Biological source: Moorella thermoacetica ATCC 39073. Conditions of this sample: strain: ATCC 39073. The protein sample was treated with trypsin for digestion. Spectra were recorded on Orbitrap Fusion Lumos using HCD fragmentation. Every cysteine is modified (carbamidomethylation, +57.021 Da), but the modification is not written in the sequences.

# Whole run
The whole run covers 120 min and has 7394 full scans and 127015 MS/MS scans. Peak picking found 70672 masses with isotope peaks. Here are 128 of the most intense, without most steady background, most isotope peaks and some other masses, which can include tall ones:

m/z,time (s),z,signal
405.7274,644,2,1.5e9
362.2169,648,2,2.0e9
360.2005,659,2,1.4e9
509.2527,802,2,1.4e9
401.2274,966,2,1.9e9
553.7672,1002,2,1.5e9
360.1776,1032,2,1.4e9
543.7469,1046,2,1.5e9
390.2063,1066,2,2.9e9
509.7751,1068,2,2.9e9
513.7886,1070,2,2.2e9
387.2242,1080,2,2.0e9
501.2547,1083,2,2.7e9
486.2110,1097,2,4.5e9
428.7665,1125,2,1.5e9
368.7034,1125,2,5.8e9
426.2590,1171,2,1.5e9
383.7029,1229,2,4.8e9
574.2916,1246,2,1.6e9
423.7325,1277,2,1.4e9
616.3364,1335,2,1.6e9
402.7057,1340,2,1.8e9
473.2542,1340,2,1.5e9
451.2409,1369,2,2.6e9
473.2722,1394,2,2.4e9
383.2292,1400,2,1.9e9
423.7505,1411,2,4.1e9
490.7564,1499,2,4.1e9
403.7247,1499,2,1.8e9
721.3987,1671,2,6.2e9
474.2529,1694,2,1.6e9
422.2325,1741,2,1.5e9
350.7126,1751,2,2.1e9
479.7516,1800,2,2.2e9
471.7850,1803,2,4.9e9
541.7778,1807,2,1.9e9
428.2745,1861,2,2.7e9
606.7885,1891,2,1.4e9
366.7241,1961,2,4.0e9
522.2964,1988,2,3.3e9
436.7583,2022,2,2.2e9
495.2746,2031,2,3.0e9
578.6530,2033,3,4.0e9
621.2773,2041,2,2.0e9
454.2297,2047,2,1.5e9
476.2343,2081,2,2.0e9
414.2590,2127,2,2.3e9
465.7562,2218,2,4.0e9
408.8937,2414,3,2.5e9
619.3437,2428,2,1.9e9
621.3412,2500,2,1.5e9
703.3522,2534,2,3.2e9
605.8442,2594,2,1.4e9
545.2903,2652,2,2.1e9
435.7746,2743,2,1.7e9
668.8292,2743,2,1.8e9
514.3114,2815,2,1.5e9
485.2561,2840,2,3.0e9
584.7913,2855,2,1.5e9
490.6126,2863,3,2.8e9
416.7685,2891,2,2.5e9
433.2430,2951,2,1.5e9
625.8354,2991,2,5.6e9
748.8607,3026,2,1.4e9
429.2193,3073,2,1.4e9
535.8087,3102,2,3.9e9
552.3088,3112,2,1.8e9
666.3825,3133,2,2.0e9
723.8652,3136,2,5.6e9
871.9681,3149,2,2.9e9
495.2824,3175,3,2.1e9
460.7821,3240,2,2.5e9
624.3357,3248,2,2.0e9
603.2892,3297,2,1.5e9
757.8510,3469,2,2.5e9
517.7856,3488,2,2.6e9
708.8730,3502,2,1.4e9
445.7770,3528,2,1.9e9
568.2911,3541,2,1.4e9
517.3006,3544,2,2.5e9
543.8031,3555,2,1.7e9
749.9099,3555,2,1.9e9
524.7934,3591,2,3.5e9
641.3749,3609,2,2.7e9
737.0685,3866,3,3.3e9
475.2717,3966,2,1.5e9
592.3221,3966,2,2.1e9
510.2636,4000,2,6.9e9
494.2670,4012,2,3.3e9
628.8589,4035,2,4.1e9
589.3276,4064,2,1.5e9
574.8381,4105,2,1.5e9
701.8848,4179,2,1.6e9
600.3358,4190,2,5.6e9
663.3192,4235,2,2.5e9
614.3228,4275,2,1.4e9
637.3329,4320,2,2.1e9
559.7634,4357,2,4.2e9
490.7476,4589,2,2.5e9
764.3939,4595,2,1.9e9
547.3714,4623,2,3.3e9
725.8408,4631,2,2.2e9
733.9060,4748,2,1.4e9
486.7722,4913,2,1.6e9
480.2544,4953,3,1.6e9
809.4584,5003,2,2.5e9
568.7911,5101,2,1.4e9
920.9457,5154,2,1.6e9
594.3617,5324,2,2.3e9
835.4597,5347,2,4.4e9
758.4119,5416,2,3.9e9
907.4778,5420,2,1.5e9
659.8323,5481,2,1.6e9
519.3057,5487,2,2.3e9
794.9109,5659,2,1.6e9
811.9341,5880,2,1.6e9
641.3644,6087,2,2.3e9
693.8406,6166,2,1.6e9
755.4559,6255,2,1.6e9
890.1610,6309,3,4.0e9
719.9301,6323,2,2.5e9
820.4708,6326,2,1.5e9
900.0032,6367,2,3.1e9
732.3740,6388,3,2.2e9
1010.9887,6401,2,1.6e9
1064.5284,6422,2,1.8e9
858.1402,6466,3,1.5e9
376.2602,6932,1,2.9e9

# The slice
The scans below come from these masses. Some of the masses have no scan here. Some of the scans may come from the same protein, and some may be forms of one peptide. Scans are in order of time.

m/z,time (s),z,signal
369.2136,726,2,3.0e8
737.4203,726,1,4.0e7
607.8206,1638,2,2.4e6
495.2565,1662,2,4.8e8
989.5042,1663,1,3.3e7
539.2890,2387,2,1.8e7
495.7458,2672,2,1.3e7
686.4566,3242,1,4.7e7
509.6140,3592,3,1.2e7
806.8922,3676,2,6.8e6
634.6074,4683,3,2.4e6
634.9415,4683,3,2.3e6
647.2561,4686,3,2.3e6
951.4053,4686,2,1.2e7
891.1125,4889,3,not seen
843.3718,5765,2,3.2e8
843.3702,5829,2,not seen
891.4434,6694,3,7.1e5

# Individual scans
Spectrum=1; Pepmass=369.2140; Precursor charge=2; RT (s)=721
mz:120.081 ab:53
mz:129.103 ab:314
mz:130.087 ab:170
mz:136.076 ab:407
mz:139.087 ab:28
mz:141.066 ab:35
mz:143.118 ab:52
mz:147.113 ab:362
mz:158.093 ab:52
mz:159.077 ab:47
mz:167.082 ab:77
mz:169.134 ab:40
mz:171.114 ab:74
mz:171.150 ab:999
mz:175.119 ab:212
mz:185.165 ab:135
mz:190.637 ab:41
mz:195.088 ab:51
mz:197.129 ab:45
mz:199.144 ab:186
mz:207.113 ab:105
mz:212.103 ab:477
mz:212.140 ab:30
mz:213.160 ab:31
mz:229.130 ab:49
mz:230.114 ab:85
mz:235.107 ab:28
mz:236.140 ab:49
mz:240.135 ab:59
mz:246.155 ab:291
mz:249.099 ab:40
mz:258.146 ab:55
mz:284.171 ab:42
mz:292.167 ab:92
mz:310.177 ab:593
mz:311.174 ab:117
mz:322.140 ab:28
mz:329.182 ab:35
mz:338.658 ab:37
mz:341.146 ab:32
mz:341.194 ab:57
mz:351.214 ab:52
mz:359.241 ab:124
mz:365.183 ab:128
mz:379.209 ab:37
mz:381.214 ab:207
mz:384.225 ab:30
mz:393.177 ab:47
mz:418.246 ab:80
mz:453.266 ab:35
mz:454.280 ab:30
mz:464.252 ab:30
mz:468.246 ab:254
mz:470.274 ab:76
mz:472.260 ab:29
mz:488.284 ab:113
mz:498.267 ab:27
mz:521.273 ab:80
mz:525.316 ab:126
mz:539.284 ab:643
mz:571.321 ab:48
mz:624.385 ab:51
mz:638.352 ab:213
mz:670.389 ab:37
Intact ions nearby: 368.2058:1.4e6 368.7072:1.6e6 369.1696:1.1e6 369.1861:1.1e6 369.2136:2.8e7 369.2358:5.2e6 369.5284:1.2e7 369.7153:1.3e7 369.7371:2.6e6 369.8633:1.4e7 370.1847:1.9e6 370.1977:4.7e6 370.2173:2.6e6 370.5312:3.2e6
Peaks accounted for:
y1 +K: 147.113
y2 +Y: 310.177
y3 +A: 381.214
y4 +S: 468.246
y5 +A: 539.284
y6 +V: 638.352
b2 +VV: 199.144
y1-H2O: 129.103
y1-NH3: 130.087
y2-H2O: 292.167
y5-H2O: 521.273
a2: 171.150
internal AS-H2O: 141.066
internal VA-CO: 143.118
internal AS: 159.077
internal VA: 171.114
internal AY-CO: 207.113
internal ASA-H2O: 212.103
internal ASA: 230.114
internal AY: 235.107
internal VAS-H2O: 240.135
internal VAS: 258.146
internal SAY: 322.140
internal VASA: 329.182
internal ASAY: 393.177
imm Y: 136.076
Rank 1: VVASAYK
Confidence in the match: almost certain, 99%

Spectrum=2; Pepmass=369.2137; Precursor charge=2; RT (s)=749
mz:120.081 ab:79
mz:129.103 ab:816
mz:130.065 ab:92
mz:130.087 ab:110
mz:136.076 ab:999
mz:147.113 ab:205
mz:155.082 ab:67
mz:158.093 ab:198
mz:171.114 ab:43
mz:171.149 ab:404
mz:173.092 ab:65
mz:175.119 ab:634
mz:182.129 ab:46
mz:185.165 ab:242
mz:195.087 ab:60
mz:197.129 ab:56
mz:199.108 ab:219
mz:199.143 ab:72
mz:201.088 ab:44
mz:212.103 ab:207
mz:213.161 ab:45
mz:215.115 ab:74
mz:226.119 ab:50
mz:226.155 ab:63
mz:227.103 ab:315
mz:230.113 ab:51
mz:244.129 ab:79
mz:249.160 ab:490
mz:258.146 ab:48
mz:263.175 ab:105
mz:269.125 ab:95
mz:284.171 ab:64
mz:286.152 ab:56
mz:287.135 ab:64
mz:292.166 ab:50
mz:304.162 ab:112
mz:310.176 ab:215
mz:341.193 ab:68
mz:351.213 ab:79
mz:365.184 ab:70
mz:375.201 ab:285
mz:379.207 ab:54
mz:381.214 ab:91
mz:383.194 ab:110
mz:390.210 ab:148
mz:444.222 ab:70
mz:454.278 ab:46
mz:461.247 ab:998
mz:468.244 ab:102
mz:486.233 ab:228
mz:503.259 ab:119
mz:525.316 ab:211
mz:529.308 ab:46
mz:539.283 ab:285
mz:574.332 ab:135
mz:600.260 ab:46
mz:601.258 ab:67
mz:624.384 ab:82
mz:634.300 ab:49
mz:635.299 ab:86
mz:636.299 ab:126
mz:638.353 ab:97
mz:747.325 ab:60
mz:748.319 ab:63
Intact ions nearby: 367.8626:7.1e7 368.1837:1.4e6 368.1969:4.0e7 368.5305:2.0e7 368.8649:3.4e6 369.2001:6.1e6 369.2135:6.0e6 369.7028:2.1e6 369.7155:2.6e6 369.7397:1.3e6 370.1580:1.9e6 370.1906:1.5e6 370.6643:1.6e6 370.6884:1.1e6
The same precursor as scan 1 and at about the same time. Shared peaks include scan 1's b2, y1, y2, y3, y4, y5 and y6.
Peaks accounted for:
y1 +K: 147.113
y2 +Y: 310.176
y3 +A: 381.214
y4 +S: 468.244
y5 +A: 539.283
y6 +V: 638.353
b2 +VV: 199.143
y1-H2O: 129.103
y1-NH3: 130.087
y2-H2O: 292.166
a2: 171.149
internal ASA-H2O: 212.103
internal ASA: 230.113
internal VAS: 258.146
imm Y: 136.076
Rank 1: VVASAYK
Confidence in the match: almost certain, 99%

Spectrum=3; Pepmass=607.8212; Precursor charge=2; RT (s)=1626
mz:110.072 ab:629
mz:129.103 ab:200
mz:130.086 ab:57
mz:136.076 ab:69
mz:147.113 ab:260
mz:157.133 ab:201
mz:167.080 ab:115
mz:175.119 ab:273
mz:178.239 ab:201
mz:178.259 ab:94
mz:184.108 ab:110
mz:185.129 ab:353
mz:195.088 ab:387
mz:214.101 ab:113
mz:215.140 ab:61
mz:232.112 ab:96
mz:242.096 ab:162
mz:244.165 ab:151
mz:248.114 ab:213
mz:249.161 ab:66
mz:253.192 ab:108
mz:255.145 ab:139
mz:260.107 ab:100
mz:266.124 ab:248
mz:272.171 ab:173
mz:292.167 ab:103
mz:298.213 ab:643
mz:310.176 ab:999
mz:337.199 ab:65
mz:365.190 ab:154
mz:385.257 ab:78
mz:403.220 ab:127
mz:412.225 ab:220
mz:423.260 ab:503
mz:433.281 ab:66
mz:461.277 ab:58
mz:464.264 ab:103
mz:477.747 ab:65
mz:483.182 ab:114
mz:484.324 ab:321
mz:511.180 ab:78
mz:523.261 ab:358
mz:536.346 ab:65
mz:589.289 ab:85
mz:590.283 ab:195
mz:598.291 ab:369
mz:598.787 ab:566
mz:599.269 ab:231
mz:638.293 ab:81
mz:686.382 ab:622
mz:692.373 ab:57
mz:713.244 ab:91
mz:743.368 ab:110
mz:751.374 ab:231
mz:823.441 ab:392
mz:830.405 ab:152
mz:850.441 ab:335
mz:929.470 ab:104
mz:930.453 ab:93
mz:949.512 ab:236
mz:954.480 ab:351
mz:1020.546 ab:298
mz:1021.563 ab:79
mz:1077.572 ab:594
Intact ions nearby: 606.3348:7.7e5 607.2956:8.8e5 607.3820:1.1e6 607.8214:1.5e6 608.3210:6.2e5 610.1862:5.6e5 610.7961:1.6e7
Peaks accounted for:
y1 +R: 175.119
y4 +ANY: 523.261
y5 +D: 638.293
y6 +L: 751.374
y7 +V: 850.441
y8 +V: 949.512
y9 +A: 1020.546
y10 +G: 1077.572
b2 +HG: 195.088
b3 +A: 266.124
b4 +V: 365.190
b5 +V: 464.264
b7 +LD: 692.373
b3-H2O: 248.114
a4: 337.199
imm H: 110.072
imm Y: 136.076
Rank 1: HGAVVLDANYR
Confidence in the match: almost certain, 99%

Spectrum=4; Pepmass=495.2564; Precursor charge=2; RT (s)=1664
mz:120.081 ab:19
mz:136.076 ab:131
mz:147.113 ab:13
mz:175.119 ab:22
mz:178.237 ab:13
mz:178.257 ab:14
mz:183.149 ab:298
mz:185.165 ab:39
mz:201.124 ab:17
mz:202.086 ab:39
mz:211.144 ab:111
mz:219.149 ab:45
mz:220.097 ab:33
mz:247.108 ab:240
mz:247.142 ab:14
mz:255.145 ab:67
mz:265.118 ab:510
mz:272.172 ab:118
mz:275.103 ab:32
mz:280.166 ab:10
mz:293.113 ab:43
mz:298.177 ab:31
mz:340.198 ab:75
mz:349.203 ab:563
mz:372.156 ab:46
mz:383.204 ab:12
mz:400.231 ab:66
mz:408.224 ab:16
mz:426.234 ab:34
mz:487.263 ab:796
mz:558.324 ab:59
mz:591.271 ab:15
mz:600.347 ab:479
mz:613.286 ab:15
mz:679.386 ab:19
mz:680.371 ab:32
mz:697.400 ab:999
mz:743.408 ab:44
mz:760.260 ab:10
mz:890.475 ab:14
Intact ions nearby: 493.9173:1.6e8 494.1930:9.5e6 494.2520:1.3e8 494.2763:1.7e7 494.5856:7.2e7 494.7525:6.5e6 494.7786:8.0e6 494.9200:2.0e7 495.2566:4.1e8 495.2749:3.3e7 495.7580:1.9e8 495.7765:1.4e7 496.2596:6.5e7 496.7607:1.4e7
Peaks accounted for:
y1 +R: 175.119
y2 +P: 272.172
y3 +Q: 400.231
y4 +S: 487.263
y5 +L: 600.347
y6 +P: 697.400
y6^2+: 349.203
b2 +EY: 293.113
y2-NH3: 255.145
y3-NH3: 383.204
y6-H2O: 679.386
y6-NH3: 680.371
y6-H2O^2+: 340.198
b2-H2O: 275.103
b3-H2O: 372.156
a2: 265.118
internal PL-CO: 183.149
internal LS: 201.124
internal PL: 211.144
internal PLS-H2O: 280.166
internal PLS: 298.177
internal PLSQ: 426.234
imm Y: 136.076
Rank 1: EYPLSQPR
Confidence in the match: almost certain, 99%

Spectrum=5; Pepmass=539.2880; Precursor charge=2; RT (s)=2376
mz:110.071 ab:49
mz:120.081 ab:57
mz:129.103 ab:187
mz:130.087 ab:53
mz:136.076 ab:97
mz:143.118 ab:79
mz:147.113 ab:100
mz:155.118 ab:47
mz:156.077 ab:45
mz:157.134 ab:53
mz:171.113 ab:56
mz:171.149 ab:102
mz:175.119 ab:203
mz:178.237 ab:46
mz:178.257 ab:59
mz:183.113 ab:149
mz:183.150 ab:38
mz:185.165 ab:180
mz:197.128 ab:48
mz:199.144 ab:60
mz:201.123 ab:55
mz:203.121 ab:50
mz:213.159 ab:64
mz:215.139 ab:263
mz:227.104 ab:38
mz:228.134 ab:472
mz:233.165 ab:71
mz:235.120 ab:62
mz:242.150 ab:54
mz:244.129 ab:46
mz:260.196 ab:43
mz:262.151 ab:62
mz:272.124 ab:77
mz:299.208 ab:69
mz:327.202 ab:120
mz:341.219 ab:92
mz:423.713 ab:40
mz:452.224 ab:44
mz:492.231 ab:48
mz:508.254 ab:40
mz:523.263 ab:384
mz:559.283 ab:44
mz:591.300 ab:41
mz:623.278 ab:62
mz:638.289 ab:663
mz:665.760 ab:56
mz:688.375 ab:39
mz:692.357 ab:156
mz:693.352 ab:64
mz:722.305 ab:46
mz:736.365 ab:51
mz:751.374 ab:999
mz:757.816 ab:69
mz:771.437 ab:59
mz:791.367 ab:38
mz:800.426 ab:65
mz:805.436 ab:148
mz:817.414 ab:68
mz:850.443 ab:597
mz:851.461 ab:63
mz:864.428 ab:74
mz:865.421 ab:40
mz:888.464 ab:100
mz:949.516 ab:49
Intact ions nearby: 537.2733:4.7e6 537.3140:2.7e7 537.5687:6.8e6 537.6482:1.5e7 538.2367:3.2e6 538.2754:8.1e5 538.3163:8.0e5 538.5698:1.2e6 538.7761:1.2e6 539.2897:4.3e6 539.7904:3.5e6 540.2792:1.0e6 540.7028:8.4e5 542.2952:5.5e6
Against scan 3, this peptide measures about 137.07 Da lighter. Recurring here: that scan's y1, y4, y5, y6, y7 and y8. Shifted by that mass: that scan's b5 to 327.202 (b4 here).
Peaks accounted for:
y1 +R: 175.119
y3 +NY: 452.224
y4 +A: 523.263
y5 +D: 638.289
y6 +L: 751.374
y7 +V: 850.443
y8 +V: 949.516
b3 +GAV: 228.134
b4 +V: 327.202
a4: 299.208
internal AV-CO: 143.118
internal AV: 171.113
internal VV-CO: 171.149
internal VL-CO: 185.165
internal VV: 199.144
internal VL: 213.159
imm Y: 136.076
Rank 1: GAVVLDANYR
Confidence in the match: almost certain, 99%

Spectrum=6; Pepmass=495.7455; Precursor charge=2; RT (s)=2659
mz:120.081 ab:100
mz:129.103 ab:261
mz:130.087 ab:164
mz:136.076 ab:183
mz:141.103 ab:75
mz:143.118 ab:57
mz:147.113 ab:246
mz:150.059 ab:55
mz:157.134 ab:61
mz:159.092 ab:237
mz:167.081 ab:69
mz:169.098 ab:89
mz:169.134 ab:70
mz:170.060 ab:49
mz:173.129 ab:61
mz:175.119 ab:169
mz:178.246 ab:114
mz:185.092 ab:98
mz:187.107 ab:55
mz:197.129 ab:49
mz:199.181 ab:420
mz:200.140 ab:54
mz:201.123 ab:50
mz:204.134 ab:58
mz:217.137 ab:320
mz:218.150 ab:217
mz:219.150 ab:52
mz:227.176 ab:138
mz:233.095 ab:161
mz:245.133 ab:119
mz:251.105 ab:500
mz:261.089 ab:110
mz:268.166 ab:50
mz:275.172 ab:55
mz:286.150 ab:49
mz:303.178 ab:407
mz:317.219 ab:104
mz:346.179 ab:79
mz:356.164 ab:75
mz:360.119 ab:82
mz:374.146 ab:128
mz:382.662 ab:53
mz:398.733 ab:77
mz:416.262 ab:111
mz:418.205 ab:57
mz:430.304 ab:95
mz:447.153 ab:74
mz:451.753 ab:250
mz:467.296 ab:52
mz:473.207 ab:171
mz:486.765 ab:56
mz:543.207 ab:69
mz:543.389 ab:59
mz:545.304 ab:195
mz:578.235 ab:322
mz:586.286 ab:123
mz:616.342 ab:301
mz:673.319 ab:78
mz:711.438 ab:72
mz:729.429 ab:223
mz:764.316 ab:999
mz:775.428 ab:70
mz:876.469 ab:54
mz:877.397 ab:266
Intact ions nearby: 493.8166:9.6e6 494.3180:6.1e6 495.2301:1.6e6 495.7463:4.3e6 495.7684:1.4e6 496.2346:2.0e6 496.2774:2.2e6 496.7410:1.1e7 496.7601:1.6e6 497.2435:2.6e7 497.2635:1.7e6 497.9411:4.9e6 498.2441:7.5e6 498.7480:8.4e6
Peaks accounted for:
y1 +R: 175.119
y2 +Q: 303.178
y3 +D: 418.205
y4 +C: 578.235
y5 +W: 764.316
y5^2+: 382.662
y6 +L: 877.397
b2 +IL: 227.176
y2-NH3: 286.150
y5-NH3^2+: 374.146
a2: 199.181
imm W: 159.092
Rank 1: ILWCDQR
Confidence in the match: almost certain, 99%

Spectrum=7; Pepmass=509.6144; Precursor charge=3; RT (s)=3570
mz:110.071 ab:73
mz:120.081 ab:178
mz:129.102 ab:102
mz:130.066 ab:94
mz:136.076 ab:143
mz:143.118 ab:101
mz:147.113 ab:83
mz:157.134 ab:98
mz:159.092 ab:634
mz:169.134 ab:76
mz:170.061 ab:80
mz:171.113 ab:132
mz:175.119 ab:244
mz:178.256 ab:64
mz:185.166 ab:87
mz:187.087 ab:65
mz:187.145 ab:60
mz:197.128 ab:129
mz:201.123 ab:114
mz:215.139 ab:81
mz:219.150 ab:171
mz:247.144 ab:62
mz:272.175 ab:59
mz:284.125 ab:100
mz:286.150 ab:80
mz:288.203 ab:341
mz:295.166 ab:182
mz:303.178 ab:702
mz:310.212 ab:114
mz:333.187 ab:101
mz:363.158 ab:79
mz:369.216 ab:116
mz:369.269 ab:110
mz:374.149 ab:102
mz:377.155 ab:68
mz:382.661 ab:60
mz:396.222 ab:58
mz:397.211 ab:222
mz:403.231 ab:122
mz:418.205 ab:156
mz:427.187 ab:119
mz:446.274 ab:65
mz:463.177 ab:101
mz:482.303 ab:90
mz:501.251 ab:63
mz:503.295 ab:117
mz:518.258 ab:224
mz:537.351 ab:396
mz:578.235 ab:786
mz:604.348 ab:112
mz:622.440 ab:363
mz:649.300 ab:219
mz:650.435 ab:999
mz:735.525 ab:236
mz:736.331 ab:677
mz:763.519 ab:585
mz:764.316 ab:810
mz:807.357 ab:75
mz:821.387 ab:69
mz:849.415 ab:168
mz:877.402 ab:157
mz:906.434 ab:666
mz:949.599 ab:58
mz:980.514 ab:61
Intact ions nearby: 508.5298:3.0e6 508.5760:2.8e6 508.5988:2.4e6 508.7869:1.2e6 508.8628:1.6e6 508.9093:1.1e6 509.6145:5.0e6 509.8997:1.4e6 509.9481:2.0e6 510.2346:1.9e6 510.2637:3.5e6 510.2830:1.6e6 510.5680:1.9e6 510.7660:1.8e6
Compared with scan 6, this peptide measures about 536.34 Da heavier. Recurring here: scan 6's y1, y2, y3, y4, y5, y5^2+ and y6. Moved by the same mass: scan 6's b2 to 763.519 (b7 here).
Peaks accounted for:
y1 +R: 175.119
y2 +Q: 303.178
y3 +D: 418.205
y4 +C: 578.235
y5 +W: 764.316
y5^2+: 382.661
y6 +L: 877.402
b5: 537.351
b6 +I: 650.435
b7 +L: 763.519
b8 +W: 949.599
y2-NH3: 286.150
y5-NH3^2+: 374.149
a2: 185.166
a6: 622.440
a7: 735.525
imm W: 159.092
Rank 1: VLRPAILWCDQR
Confidence in the match: almost certain, 99%
Looks chimeric with: IGLSMDDLR, 2+, precursor 510.26. Ions: b2 171.113, y2 288.203, y3 403.231, y4 518.258, y5 649.300, y6 736.331, y7 849.415, y8 906.434

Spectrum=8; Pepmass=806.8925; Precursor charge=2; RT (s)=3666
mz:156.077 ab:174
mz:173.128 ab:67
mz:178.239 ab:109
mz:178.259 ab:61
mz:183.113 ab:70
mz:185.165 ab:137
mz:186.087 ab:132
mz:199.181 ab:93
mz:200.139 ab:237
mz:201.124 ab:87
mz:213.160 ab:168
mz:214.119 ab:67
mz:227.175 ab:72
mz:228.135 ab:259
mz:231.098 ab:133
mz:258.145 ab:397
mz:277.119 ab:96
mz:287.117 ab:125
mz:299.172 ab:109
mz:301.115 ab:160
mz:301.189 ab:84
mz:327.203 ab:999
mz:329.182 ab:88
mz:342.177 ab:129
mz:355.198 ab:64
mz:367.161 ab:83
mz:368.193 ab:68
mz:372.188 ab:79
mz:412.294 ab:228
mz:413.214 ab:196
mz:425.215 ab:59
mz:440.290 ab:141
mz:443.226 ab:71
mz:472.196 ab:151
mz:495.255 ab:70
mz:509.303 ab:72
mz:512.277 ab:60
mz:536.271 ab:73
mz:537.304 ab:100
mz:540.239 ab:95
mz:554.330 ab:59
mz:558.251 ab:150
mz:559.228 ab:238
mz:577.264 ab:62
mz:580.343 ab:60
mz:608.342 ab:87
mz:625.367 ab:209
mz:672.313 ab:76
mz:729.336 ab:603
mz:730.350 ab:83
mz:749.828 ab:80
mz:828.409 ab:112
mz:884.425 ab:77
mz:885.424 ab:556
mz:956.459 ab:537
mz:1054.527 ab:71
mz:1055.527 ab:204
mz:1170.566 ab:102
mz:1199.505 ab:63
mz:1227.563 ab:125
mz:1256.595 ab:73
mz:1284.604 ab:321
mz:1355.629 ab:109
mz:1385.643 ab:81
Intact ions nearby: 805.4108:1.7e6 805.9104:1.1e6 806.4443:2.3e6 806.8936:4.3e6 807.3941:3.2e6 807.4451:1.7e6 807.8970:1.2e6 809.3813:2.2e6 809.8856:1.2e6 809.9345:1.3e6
Peaks accounted for:
y1 +H: 156.077
y2 +M: 287.117
y4 +GQ: 472.196
y5 +S: 559.228
y6 +L: 672.313
y7 +G: 729.336
y8 +V: 828.409
y9 +G: 885.424
y10 +A: 956.459
y11 +V: 1055.527
y12 +D: 1170.566
y13 +G: 1227.563
y14 +G: 1284.604
y15 +A: 1355.629
b3 +SGL: 258.145
b4 +A: 329.182
b6 +GG: 443.226
b7 +D: 558.251
y12-NH3^2+: 577.264
b5-H2O: 368.193
b6-H2O: 425.215
b7-H2O: 540.239
a4: 301.189
internal LS-CO: 173.128
internal LS-H2O: 183.113
internal GQ: 186.087
internal LS: 201.124
internal GVG: 214.119
internal VAG: 228.135
internal GLAG: 299.172
internal AGGD: 301.115
internal VAGV: 327.203
Rank 1: SGLAGGDVAGVGLSGQMH
Confidence in the match: almost certain, 99%

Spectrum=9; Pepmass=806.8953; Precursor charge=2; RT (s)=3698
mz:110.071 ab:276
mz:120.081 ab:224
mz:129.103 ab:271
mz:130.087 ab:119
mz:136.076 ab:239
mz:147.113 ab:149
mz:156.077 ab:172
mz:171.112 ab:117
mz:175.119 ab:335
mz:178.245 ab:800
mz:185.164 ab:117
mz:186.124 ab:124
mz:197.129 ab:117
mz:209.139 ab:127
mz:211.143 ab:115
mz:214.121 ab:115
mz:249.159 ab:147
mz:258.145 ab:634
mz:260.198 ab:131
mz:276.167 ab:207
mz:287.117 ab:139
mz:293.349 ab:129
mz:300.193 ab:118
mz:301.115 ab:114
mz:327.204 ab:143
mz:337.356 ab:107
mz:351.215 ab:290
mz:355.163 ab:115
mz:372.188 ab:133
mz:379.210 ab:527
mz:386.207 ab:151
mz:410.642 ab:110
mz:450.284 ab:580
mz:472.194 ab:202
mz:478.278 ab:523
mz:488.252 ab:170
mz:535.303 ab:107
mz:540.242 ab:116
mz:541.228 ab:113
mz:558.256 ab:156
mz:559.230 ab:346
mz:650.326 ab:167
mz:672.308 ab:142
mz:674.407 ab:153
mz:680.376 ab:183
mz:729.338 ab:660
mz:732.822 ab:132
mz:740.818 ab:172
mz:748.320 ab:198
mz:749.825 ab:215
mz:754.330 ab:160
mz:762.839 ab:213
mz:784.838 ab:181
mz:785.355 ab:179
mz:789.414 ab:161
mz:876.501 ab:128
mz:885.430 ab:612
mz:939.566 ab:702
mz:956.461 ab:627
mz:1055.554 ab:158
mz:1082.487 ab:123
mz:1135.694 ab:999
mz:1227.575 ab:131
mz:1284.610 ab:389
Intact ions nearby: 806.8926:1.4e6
Same precursor as scan 8. Shared peaks include that scan's y4, y5, y6, y7, y9, y10, y13 and y14.
Peaks accounted for:
y1 +H: 156.077
y2 +M: 287.117
y4 +GQ: 472.194
y5 +S: 559.230
y6 +L: 672.308
y7 +G: 729.338
y9 +GV: 885.430
y10 +A: 956.461
y13 +GDV: 1227.575
y14 +G: 1284.610
b3 +SGL: 258.145
b5 +AG: 386.207
b7 +GD: 558.256
y5-H2O: 541.228
b7-H2O: 540.242
internal AGGD: 301.115
internal VAGV: 327.204
imm H: 110.071
Rank 1: SGLAGGDVAGVGLSGQMH
Confidence in the match: almost certain, 99%

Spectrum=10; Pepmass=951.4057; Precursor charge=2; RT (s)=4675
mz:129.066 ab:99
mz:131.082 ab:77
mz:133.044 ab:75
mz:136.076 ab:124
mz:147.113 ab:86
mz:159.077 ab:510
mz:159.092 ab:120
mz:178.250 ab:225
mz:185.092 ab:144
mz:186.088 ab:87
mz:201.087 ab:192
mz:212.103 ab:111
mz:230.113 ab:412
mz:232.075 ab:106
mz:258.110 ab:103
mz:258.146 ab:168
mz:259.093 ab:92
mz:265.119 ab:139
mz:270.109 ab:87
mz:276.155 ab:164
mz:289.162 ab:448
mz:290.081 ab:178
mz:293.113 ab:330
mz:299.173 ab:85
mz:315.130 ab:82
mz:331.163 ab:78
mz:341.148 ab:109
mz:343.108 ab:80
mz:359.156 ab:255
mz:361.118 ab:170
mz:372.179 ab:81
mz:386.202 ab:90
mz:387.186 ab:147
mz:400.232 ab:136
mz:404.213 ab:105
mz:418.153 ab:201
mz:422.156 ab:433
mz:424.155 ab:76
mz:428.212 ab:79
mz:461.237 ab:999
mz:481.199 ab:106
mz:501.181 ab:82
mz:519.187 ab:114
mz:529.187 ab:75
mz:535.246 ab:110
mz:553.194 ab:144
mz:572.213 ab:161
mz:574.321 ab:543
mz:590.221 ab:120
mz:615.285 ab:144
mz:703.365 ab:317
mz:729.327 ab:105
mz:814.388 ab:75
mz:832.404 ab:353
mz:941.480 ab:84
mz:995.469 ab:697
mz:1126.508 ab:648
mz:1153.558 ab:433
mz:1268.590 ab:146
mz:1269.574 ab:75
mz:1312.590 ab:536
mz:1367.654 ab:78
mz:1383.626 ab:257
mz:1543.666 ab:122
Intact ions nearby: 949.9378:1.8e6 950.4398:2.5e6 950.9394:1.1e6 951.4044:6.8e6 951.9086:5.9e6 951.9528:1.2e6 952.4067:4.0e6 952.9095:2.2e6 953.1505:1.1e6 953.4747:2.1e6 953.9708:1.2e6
Peaks accounted for:
y1 +K: 147.113
y2 +E: 276.155
y3 +Q: 404.213
y4 +G: 461.237
y5 +I: 574.321
y6 +E: 703.365
y7 +E: 832.404
y8 +Y: 995.469
y9 +M: 1126.508
y10 +W: 1312.590
y11 +A: 1383.626
y12 +C: 1543.666
b2 +TG: 159.077
b3 +A: 230.113
b4 +E: 359.156
b5 +C: 519.187
b6 +A: 590.221
y2-H2O: 258.146
y3-H2O: 386.202
y3-NH3: 387.186
y7-H2O: 814.388
b3-H2O: 212.103
b4-H2O: 341.148
b5-H2O: 501.181
b6-H2O: 572.213
a2: 131.082
a4: 331.163
internal GA: 129.066
internal GQ: 186.088
internal AE: 201.087
internal CA: 232.075
internal QE: 258.110
internal EE: 259.093
internal YE-CO: 265.119
internal EC: 290.081
internal YE: 293.113
internal IGQ: 299.173
internal GQE: 315.130
internal AEC-H2O: 343.108
internal AEC: 361.118
internal EEI: 372.179
internal CAW: 418.153
internal YEE: 422.156
internal MYE: 424.155
internal EIGQ: 428.212
internal MYEE: 553.194
imm C(cam): 133.044
imm Y: 136.076
imm W: 159.092
Rank 1: TGAECAWMYEEIGQEK
Confidence in the match: almost certain, 99%

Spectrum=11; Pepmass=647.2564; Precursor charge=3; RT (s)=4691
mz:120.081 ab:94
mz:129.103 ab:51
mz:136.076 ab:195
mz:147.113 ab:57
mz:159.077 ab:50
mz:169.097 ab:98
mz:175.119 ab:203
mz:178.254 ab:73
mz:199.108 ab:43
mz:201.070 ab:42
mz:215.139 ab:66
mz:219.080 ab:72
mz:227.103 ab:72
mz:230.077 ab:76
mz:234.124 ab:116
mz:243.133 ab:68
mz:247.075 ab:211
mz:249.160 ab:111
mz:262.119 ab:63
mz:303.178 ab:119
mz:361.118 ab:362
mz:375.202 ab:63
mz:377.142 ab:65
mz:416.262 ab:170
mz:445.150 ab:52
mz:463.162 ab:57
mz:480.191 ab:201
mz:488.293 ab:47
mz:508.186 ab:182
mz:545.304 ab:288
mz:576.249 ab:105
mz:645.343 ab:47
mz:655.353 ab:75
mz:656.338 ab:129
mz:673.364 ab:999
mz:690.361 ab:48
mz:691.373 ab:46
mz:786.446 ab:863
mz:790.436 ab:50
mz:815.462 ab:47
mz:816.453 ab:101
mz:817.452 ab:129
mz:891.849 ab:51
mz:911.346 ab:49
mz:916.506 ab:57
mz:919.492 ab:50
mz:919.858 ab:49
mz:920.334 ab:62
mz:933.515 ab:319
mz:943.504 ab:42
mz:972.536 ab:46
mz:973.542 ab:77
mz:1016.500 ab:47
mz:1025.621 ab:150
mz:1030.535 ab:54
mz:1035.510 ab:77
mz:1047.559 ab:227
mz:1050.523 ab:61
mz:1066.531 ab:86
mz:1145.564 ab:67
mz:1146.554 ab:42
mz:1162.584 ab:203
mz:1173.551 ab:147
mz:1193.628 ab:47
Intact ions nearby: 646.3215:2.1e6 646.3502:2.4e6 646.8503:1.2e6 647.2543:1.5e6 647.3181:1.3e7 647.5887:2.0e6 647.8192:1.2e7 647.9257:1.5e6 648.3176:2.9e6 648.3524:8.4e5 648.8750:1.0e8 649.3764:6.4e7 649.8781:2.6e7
Peaks accounted for: -
Rank 1: not identified

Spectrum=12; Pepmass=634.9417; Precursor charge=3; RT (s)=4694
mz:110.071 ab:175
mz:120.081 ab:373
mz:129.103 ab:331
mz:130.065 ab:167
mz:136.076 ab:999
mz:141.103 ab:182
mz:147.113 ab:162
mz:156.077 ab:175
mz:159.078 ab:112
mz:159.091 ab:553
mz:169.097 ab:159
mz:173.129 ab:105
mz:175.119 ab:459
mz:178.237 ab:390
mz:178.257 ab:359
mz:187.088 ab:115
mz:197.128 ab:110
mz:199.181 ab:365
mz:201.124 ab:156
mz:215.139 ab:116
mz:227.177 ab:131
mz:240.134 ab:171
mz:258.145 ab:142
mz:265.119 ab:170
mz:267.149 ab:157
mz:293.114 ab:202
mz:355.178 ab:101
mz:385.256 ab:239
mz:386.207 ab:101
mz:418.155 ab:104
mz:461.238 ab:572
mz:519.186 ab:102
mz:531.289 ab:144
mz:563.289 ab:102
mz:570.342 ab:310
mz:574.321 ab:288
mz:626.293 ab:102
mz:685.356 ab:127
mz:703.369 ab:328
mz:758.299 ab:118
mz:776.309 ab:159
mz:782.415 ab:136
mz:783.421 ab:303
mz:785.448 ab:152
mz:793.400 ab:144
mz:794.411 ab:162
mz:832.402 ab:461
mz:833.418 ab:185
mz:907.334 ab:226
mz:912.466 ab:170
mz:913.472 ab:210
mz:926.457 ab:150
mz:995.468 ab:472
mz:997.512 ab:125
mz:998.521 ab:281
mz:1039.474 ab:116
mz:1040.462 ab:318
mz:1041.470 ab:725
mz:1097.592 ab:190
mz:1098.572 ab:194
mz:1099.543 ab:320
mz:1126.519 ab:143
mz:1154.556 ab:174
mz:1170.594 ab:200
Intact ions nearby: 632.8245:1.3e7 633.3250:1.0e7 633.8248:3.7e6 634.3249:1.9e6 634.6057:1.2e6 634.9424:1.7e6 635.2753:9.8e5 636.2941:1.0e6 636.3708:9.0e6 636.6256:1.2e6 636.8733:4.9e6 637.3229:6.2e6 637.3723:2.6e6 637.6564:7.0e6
Peaks accounted for:
y1 +K: 147.113
y4 +GQE: 461.238
y5 +I: 574.321
y6 +E: 703.369
y7 +E: 832.402
y8 +Y: 995.468
y9 +M: 1126.519
b2 +TG: 159.078
b5 +AEC: 519.186
b7 +AW: 776.309
b8 +M: 907.334
y1-H2O: 129.103
y2-H2O: 258.145
y3-H2O: 386.207
y6-H2O: 685.356
b7-H2O: 758.299
internal CAW: 418.155
imm Y: 136.076
imm W: 159.091
Rank 1: TGAECAWMYEEIGQEK via the M+1 peak
Confidence in the match: almost certain, 99%

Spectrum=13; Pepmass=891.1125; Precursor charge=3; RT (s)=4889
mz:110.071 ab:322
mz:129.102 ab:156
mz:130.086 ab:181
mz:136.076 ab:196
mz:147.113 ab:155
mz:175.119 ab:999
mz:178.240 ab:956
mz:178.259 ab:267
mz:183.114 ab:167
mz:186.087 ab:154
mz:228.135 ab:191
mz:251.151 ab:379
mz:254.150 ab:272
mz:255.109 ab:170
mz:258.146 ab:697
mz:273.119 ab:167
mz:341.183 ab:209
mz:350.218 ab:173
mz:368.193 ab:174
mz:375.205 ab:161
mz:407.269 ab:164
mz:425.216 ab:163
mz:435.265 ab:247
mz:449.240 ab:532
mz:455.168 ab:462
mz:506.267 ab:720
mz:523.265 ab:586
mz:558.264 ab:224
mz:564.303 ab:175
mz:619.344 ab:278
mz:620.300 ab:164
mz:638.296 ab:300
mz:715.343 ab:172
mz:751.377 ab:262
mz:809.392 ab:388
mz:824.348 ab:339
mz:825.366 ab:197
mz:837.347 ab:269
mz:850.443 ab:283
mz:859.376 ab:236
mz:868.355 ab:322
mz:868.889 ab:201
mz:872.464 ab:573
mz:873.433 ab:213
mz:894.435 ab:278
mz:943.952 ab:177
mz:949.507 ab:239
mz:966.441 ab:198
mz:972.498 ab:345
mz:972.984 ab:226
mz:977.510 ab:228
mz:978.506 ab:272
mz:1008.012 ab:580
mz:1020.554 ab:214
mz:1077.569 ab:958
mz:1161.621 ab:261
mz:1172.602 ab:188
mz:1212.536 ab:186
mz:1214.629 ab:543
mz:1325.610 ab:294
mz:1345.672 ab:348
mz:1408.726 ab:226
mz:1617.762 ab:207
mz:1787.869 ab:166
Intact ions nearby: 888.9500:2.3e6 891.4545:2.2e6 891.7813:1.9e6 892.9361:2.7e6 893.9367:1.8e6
Against scan 9, the neutral mass is about 1058.54 Da heavier. The peaks in common include that scan's b3. Shifted by that mass: that scan's y1 to 1214.629 (y11 here), y2 to 1345.672 (y12 here), y5 to 1617.762 (y15 here), y7 to 1787.869 (y17 here).
Peaks accounted for:
y1 +R: 175.119
y4 +ANY: 523.265
y5 +D: 638.296
y6 +L: 751.377
y7 +V: 850.443
y8 +V: 949.507
y9 +A: 1020.554
y10 +G: 1077.569
y11 +H: 1214.629
y12 +M: 1345.672
y15 +SGQ: 1617.762
y15^2+: 809.392
y17 +GL: 1787.869
y17^2+: 894.435
y19^2+ +GV: 972.498
y20^2+ +A: 1008.012
b3 +SGL: 258.146
b5-H2O: 368.193
b6-H2O: 425.216
internal GQ: 186.087
internal VAG: 228.135
internal SGQ-H2O: 255.109
internal SGQ: 273.119
imm H: 110.071
imm Y: 136.076
Rank 1: SGLAGGDVAGVGLSGQMHGAVVLDANYR
Confidence in the match: almost certain, 99%

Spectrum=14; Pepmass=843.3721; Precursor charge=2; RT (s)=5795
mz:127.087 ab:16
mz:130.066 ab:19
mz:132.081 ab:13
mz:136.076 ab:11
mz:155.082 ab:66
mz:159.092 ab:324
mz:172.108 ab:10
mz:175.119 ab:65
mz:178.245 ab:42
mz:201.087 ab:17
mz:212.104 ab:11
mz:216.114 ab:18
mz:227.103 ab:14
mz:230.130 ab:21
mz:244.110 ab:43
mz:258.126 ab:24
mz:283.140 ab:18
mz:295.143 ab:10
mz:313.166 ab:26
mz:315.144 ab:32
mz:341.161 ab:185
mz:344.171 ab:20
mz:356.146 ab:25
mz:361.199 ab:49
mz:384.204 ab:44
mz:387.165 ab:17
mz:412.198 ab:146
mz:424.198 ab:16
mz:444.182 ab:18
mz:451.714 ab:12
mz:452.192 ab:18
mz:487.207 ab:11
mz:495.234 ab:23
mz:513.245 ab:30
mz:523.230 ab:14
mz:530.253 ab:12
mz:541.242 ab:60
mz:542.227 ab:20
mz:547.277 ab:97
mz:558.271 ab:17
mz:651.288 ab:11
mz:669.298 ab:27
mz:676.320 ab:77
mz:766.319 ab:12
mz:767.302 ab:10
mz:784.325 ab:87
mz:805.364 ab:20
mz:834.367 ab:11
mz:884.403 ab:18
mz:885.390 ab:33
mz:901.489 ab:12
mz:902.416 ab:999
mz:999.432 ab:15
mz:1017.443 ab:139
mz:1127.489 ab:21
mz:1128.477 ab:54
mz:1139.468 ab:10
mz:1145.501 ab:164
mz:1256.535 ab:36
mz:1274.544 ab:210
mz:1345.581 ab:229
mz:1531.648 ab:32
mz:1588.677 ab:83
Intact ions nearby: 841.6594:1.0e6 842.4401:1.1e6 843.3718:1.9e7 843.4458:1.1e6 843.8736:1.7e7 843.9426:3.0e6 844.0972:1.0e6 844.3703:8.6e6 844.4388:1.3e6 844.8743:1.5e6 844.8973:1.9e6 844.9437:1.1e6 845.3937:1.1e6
Peaks accounted for:
y1 +R: 175.119
y2 +W: 361.199
y3 +W: 547.277
y4 +E: 676.320
y5 +E: 805.364
y6 +P: 902.416
y6^2+: 451.714
y7 +D: 1017.443
y8 +Q: 1145.501
y9 +E: 1274.544
y10 +A: 1345.581
y11 +W: 1531.648
y12 +G: 1588.677
b2 +PG: 155.082
b3 +W: 341.161
b4 +A: 412.198
b5 +E: 541.242
b6 +Q: 669.298
b7 +D: 784.325
b10 +PEE: 1139.468
y2-NH3: 344.171
y3-NH3: 530.253
y6-H2O: 884.403
y6-NH3: 885.390
y7-H2O: 999.432
y8-H2O: 1127.489
y8-NH3: 1128.477
y9-H2O: 1256.535
b5-H2O: 523.230
b6-H2O: 651.288
b7-NH3: 767.302
a2: 127.087
a3: 313.166
a4: 384.204
a5: 513.245
precursor-H2O^2+: 834.367
internal AE: 201.087
internal GW-CO: 216.114
internal PE: 227.103
internal WA-CO: 230.130
internal GW: 244.110
internal WA: 258.126
internal GWA: 315.144
internal PEE: 356.146
internal WAE: 387.165
internal PEEW: 542.227
imm W: 159.092
Rank 1: PGWAEQDPEEWWR
Confidence in the match: almost certain, 99%

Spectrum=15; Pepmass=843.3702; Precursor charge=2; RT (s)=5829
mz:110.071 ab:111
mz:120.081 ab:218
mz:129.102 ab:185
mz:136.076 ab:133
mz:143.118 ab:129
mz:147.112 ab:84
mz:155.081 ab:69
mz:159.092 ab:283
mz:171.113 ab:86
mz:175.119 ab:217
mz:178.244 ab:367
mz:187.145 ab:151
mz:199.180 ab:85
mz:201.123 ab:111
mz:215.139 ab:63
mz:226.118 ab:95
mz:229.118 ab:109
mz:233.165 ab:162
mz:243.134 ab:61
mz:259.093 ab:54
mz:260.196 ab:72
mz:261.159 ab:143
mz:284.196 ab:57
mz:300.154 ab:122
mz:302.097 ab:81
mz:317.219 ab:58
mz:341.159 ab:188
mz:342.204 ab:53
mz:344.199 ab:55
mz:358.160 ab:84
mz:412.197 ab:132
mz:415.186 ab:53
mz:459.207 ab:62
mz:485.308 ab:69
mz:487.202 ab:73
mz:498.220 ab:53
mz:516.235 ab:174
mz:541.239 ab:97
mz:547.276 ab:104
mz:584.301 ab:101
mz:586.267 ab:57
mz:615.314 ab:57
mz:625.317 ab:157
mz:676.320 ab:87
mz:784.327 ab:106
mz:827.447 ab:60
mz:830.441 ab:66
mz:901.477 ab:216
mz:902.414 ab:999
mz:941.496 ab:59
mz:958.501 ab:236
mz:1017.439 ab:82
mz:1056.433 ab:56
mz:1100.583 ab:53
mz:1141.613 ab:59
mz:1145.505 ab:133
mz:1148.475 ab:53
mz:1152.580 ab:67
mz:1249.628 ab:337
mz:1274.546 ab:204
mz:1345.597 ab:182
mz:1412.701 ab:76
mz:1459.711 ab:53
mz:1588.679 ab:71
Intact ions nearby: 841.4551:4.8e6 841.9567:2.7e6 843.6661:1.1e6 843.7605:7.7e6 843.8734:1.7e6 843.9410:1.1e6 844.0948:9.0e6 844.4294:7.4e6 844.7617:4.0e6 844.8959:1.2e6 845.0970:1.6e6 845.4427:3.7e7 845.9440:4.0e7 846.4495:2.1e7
Same precursor as scan 14. Recurring here: scan 14's y1, y3, y4, y6, y7, y8, y9 and y12.
Peaks accounted for:
y1 +R: 175.119
y3 +WW: 547.276
y4 +E: 676.320
y6 +PE: 902.414
y7 +D: 1017.439
y8 +Q: 1145.505
y9 +E: 1274.546
y12 +GWA: 1588.679
b2 +PG: 155.081
b3 +W: 341.159
b4 +A: 412.197
b5 +E: 541.239
b7 +QD: 784.327
imm W: 159.092
Rank 1: PGWAEQDPEEWWR
Confidence in the match: almost certain, 99%

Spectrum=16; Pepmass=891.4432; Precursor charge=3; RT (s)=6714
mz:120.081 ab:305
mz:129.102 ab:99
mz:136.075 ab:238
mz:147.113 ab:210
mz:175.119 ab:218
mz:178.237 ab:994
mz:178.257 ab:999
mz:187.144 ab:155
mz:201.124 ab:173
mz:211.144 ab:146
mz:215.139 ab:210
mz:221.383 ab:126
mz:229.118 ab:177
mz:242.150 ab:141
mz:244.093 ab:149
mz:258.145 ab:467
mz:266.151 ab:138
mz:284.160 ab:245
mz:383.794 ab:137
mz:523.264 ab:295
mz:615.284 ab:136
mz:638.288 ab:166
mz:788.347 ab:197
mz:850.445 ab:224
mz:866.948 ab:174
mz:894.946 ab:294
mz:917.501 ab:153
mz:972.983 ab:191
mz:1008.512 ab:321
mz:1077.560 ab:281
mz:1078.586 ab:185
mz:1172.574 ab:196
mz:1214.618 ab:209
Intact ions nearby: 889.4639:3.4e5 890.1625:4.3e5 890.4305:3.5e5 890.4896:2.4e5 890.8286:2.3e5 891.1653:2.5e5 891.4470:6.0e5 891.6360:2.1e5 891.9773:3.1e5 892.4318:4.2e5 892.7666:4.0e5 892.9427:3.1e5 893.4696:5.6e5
Relative to scan 13, the neutral mass is about 0.99 Da heavier. Shared peaks include scan 13's b3, y1, y4, y5, y7, y10 and y11. Moved by the same mass, divided by the ion's charge: scan 13's y17^2+ to 894.946, y19^2+ to 972.983, y20^2+ to 1008.512.
Peaks accounted for:
y1 +R: 175.119
y4 +ANY: 523.264
y5 +D: 638.288
y7 +VL: 850.445
y10 +GAV: 1077.560
y11 +H: 1214.618
y17^2+: 894.946
y19^2+ +GV: 972.983
y20^2+ +A: 1008.512
y24^2+: 1172.574
b3 +SGL: 258.145
internal GLA: 242.150
imm Y: 136.075
Rank 1: SGLAGGDVAGVGLSGQ[+0.9840]MHGAVVLDANYR
Confidence in the match: more likely than not, 80%

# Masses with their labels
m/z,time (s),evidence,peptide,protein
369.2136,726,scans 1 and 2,VVASAYK,xylB
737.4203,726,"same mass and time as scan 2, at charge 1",VVASAYK,xylB
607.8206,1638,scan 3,HGAVVLDANYR,xylB
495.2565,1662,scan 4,EYPLSQPR,xylB
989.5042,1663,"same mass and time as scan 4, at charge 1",EYPLSQPR,xylB
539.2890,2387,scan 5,GAVVLDANYR,xylB
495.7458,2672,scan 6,ILWCDQR,xylB
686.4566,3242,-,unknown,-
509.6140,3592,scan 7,VLRPAILWCDQR,xylB
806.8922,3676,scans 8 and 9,SGLAGGDVAGVGLSGQMH,xylB
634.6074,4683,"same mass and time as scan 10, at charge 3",TGAECAWMYEEIGQEK,xylB
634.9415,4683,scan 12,TGAECAWMYEEIGQEK via the M+1 peak,xylB
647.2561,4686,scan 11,unknown,-
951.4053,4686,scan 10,TGAECAWMYEEIGQEK,xylB
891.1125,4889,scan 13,SGLAGGDVAGVGLSGQMHGAVVLDANYR,xylB
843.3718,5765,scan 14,PGWAEQDPEEWWR,xylB
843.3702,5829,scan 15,PGWAEQDPEEWWR,xylB
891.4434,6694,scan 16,SGLAGGDVAGVGLSGQ[+0.9840]MHGAVVLDANYR (uncertain),"xylB, if the peptide is right"

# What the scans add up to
- Scans 1, 2, 3, 4, 5, 6, 7, 8, 9, 10, 12, 13, 14 and 15: 10 peptides of Xylulose kinase (xylB, Q2RGW8). These scans cover residues 25-52 and 65-120 of its 509 residues. Scan 16 may belong here too.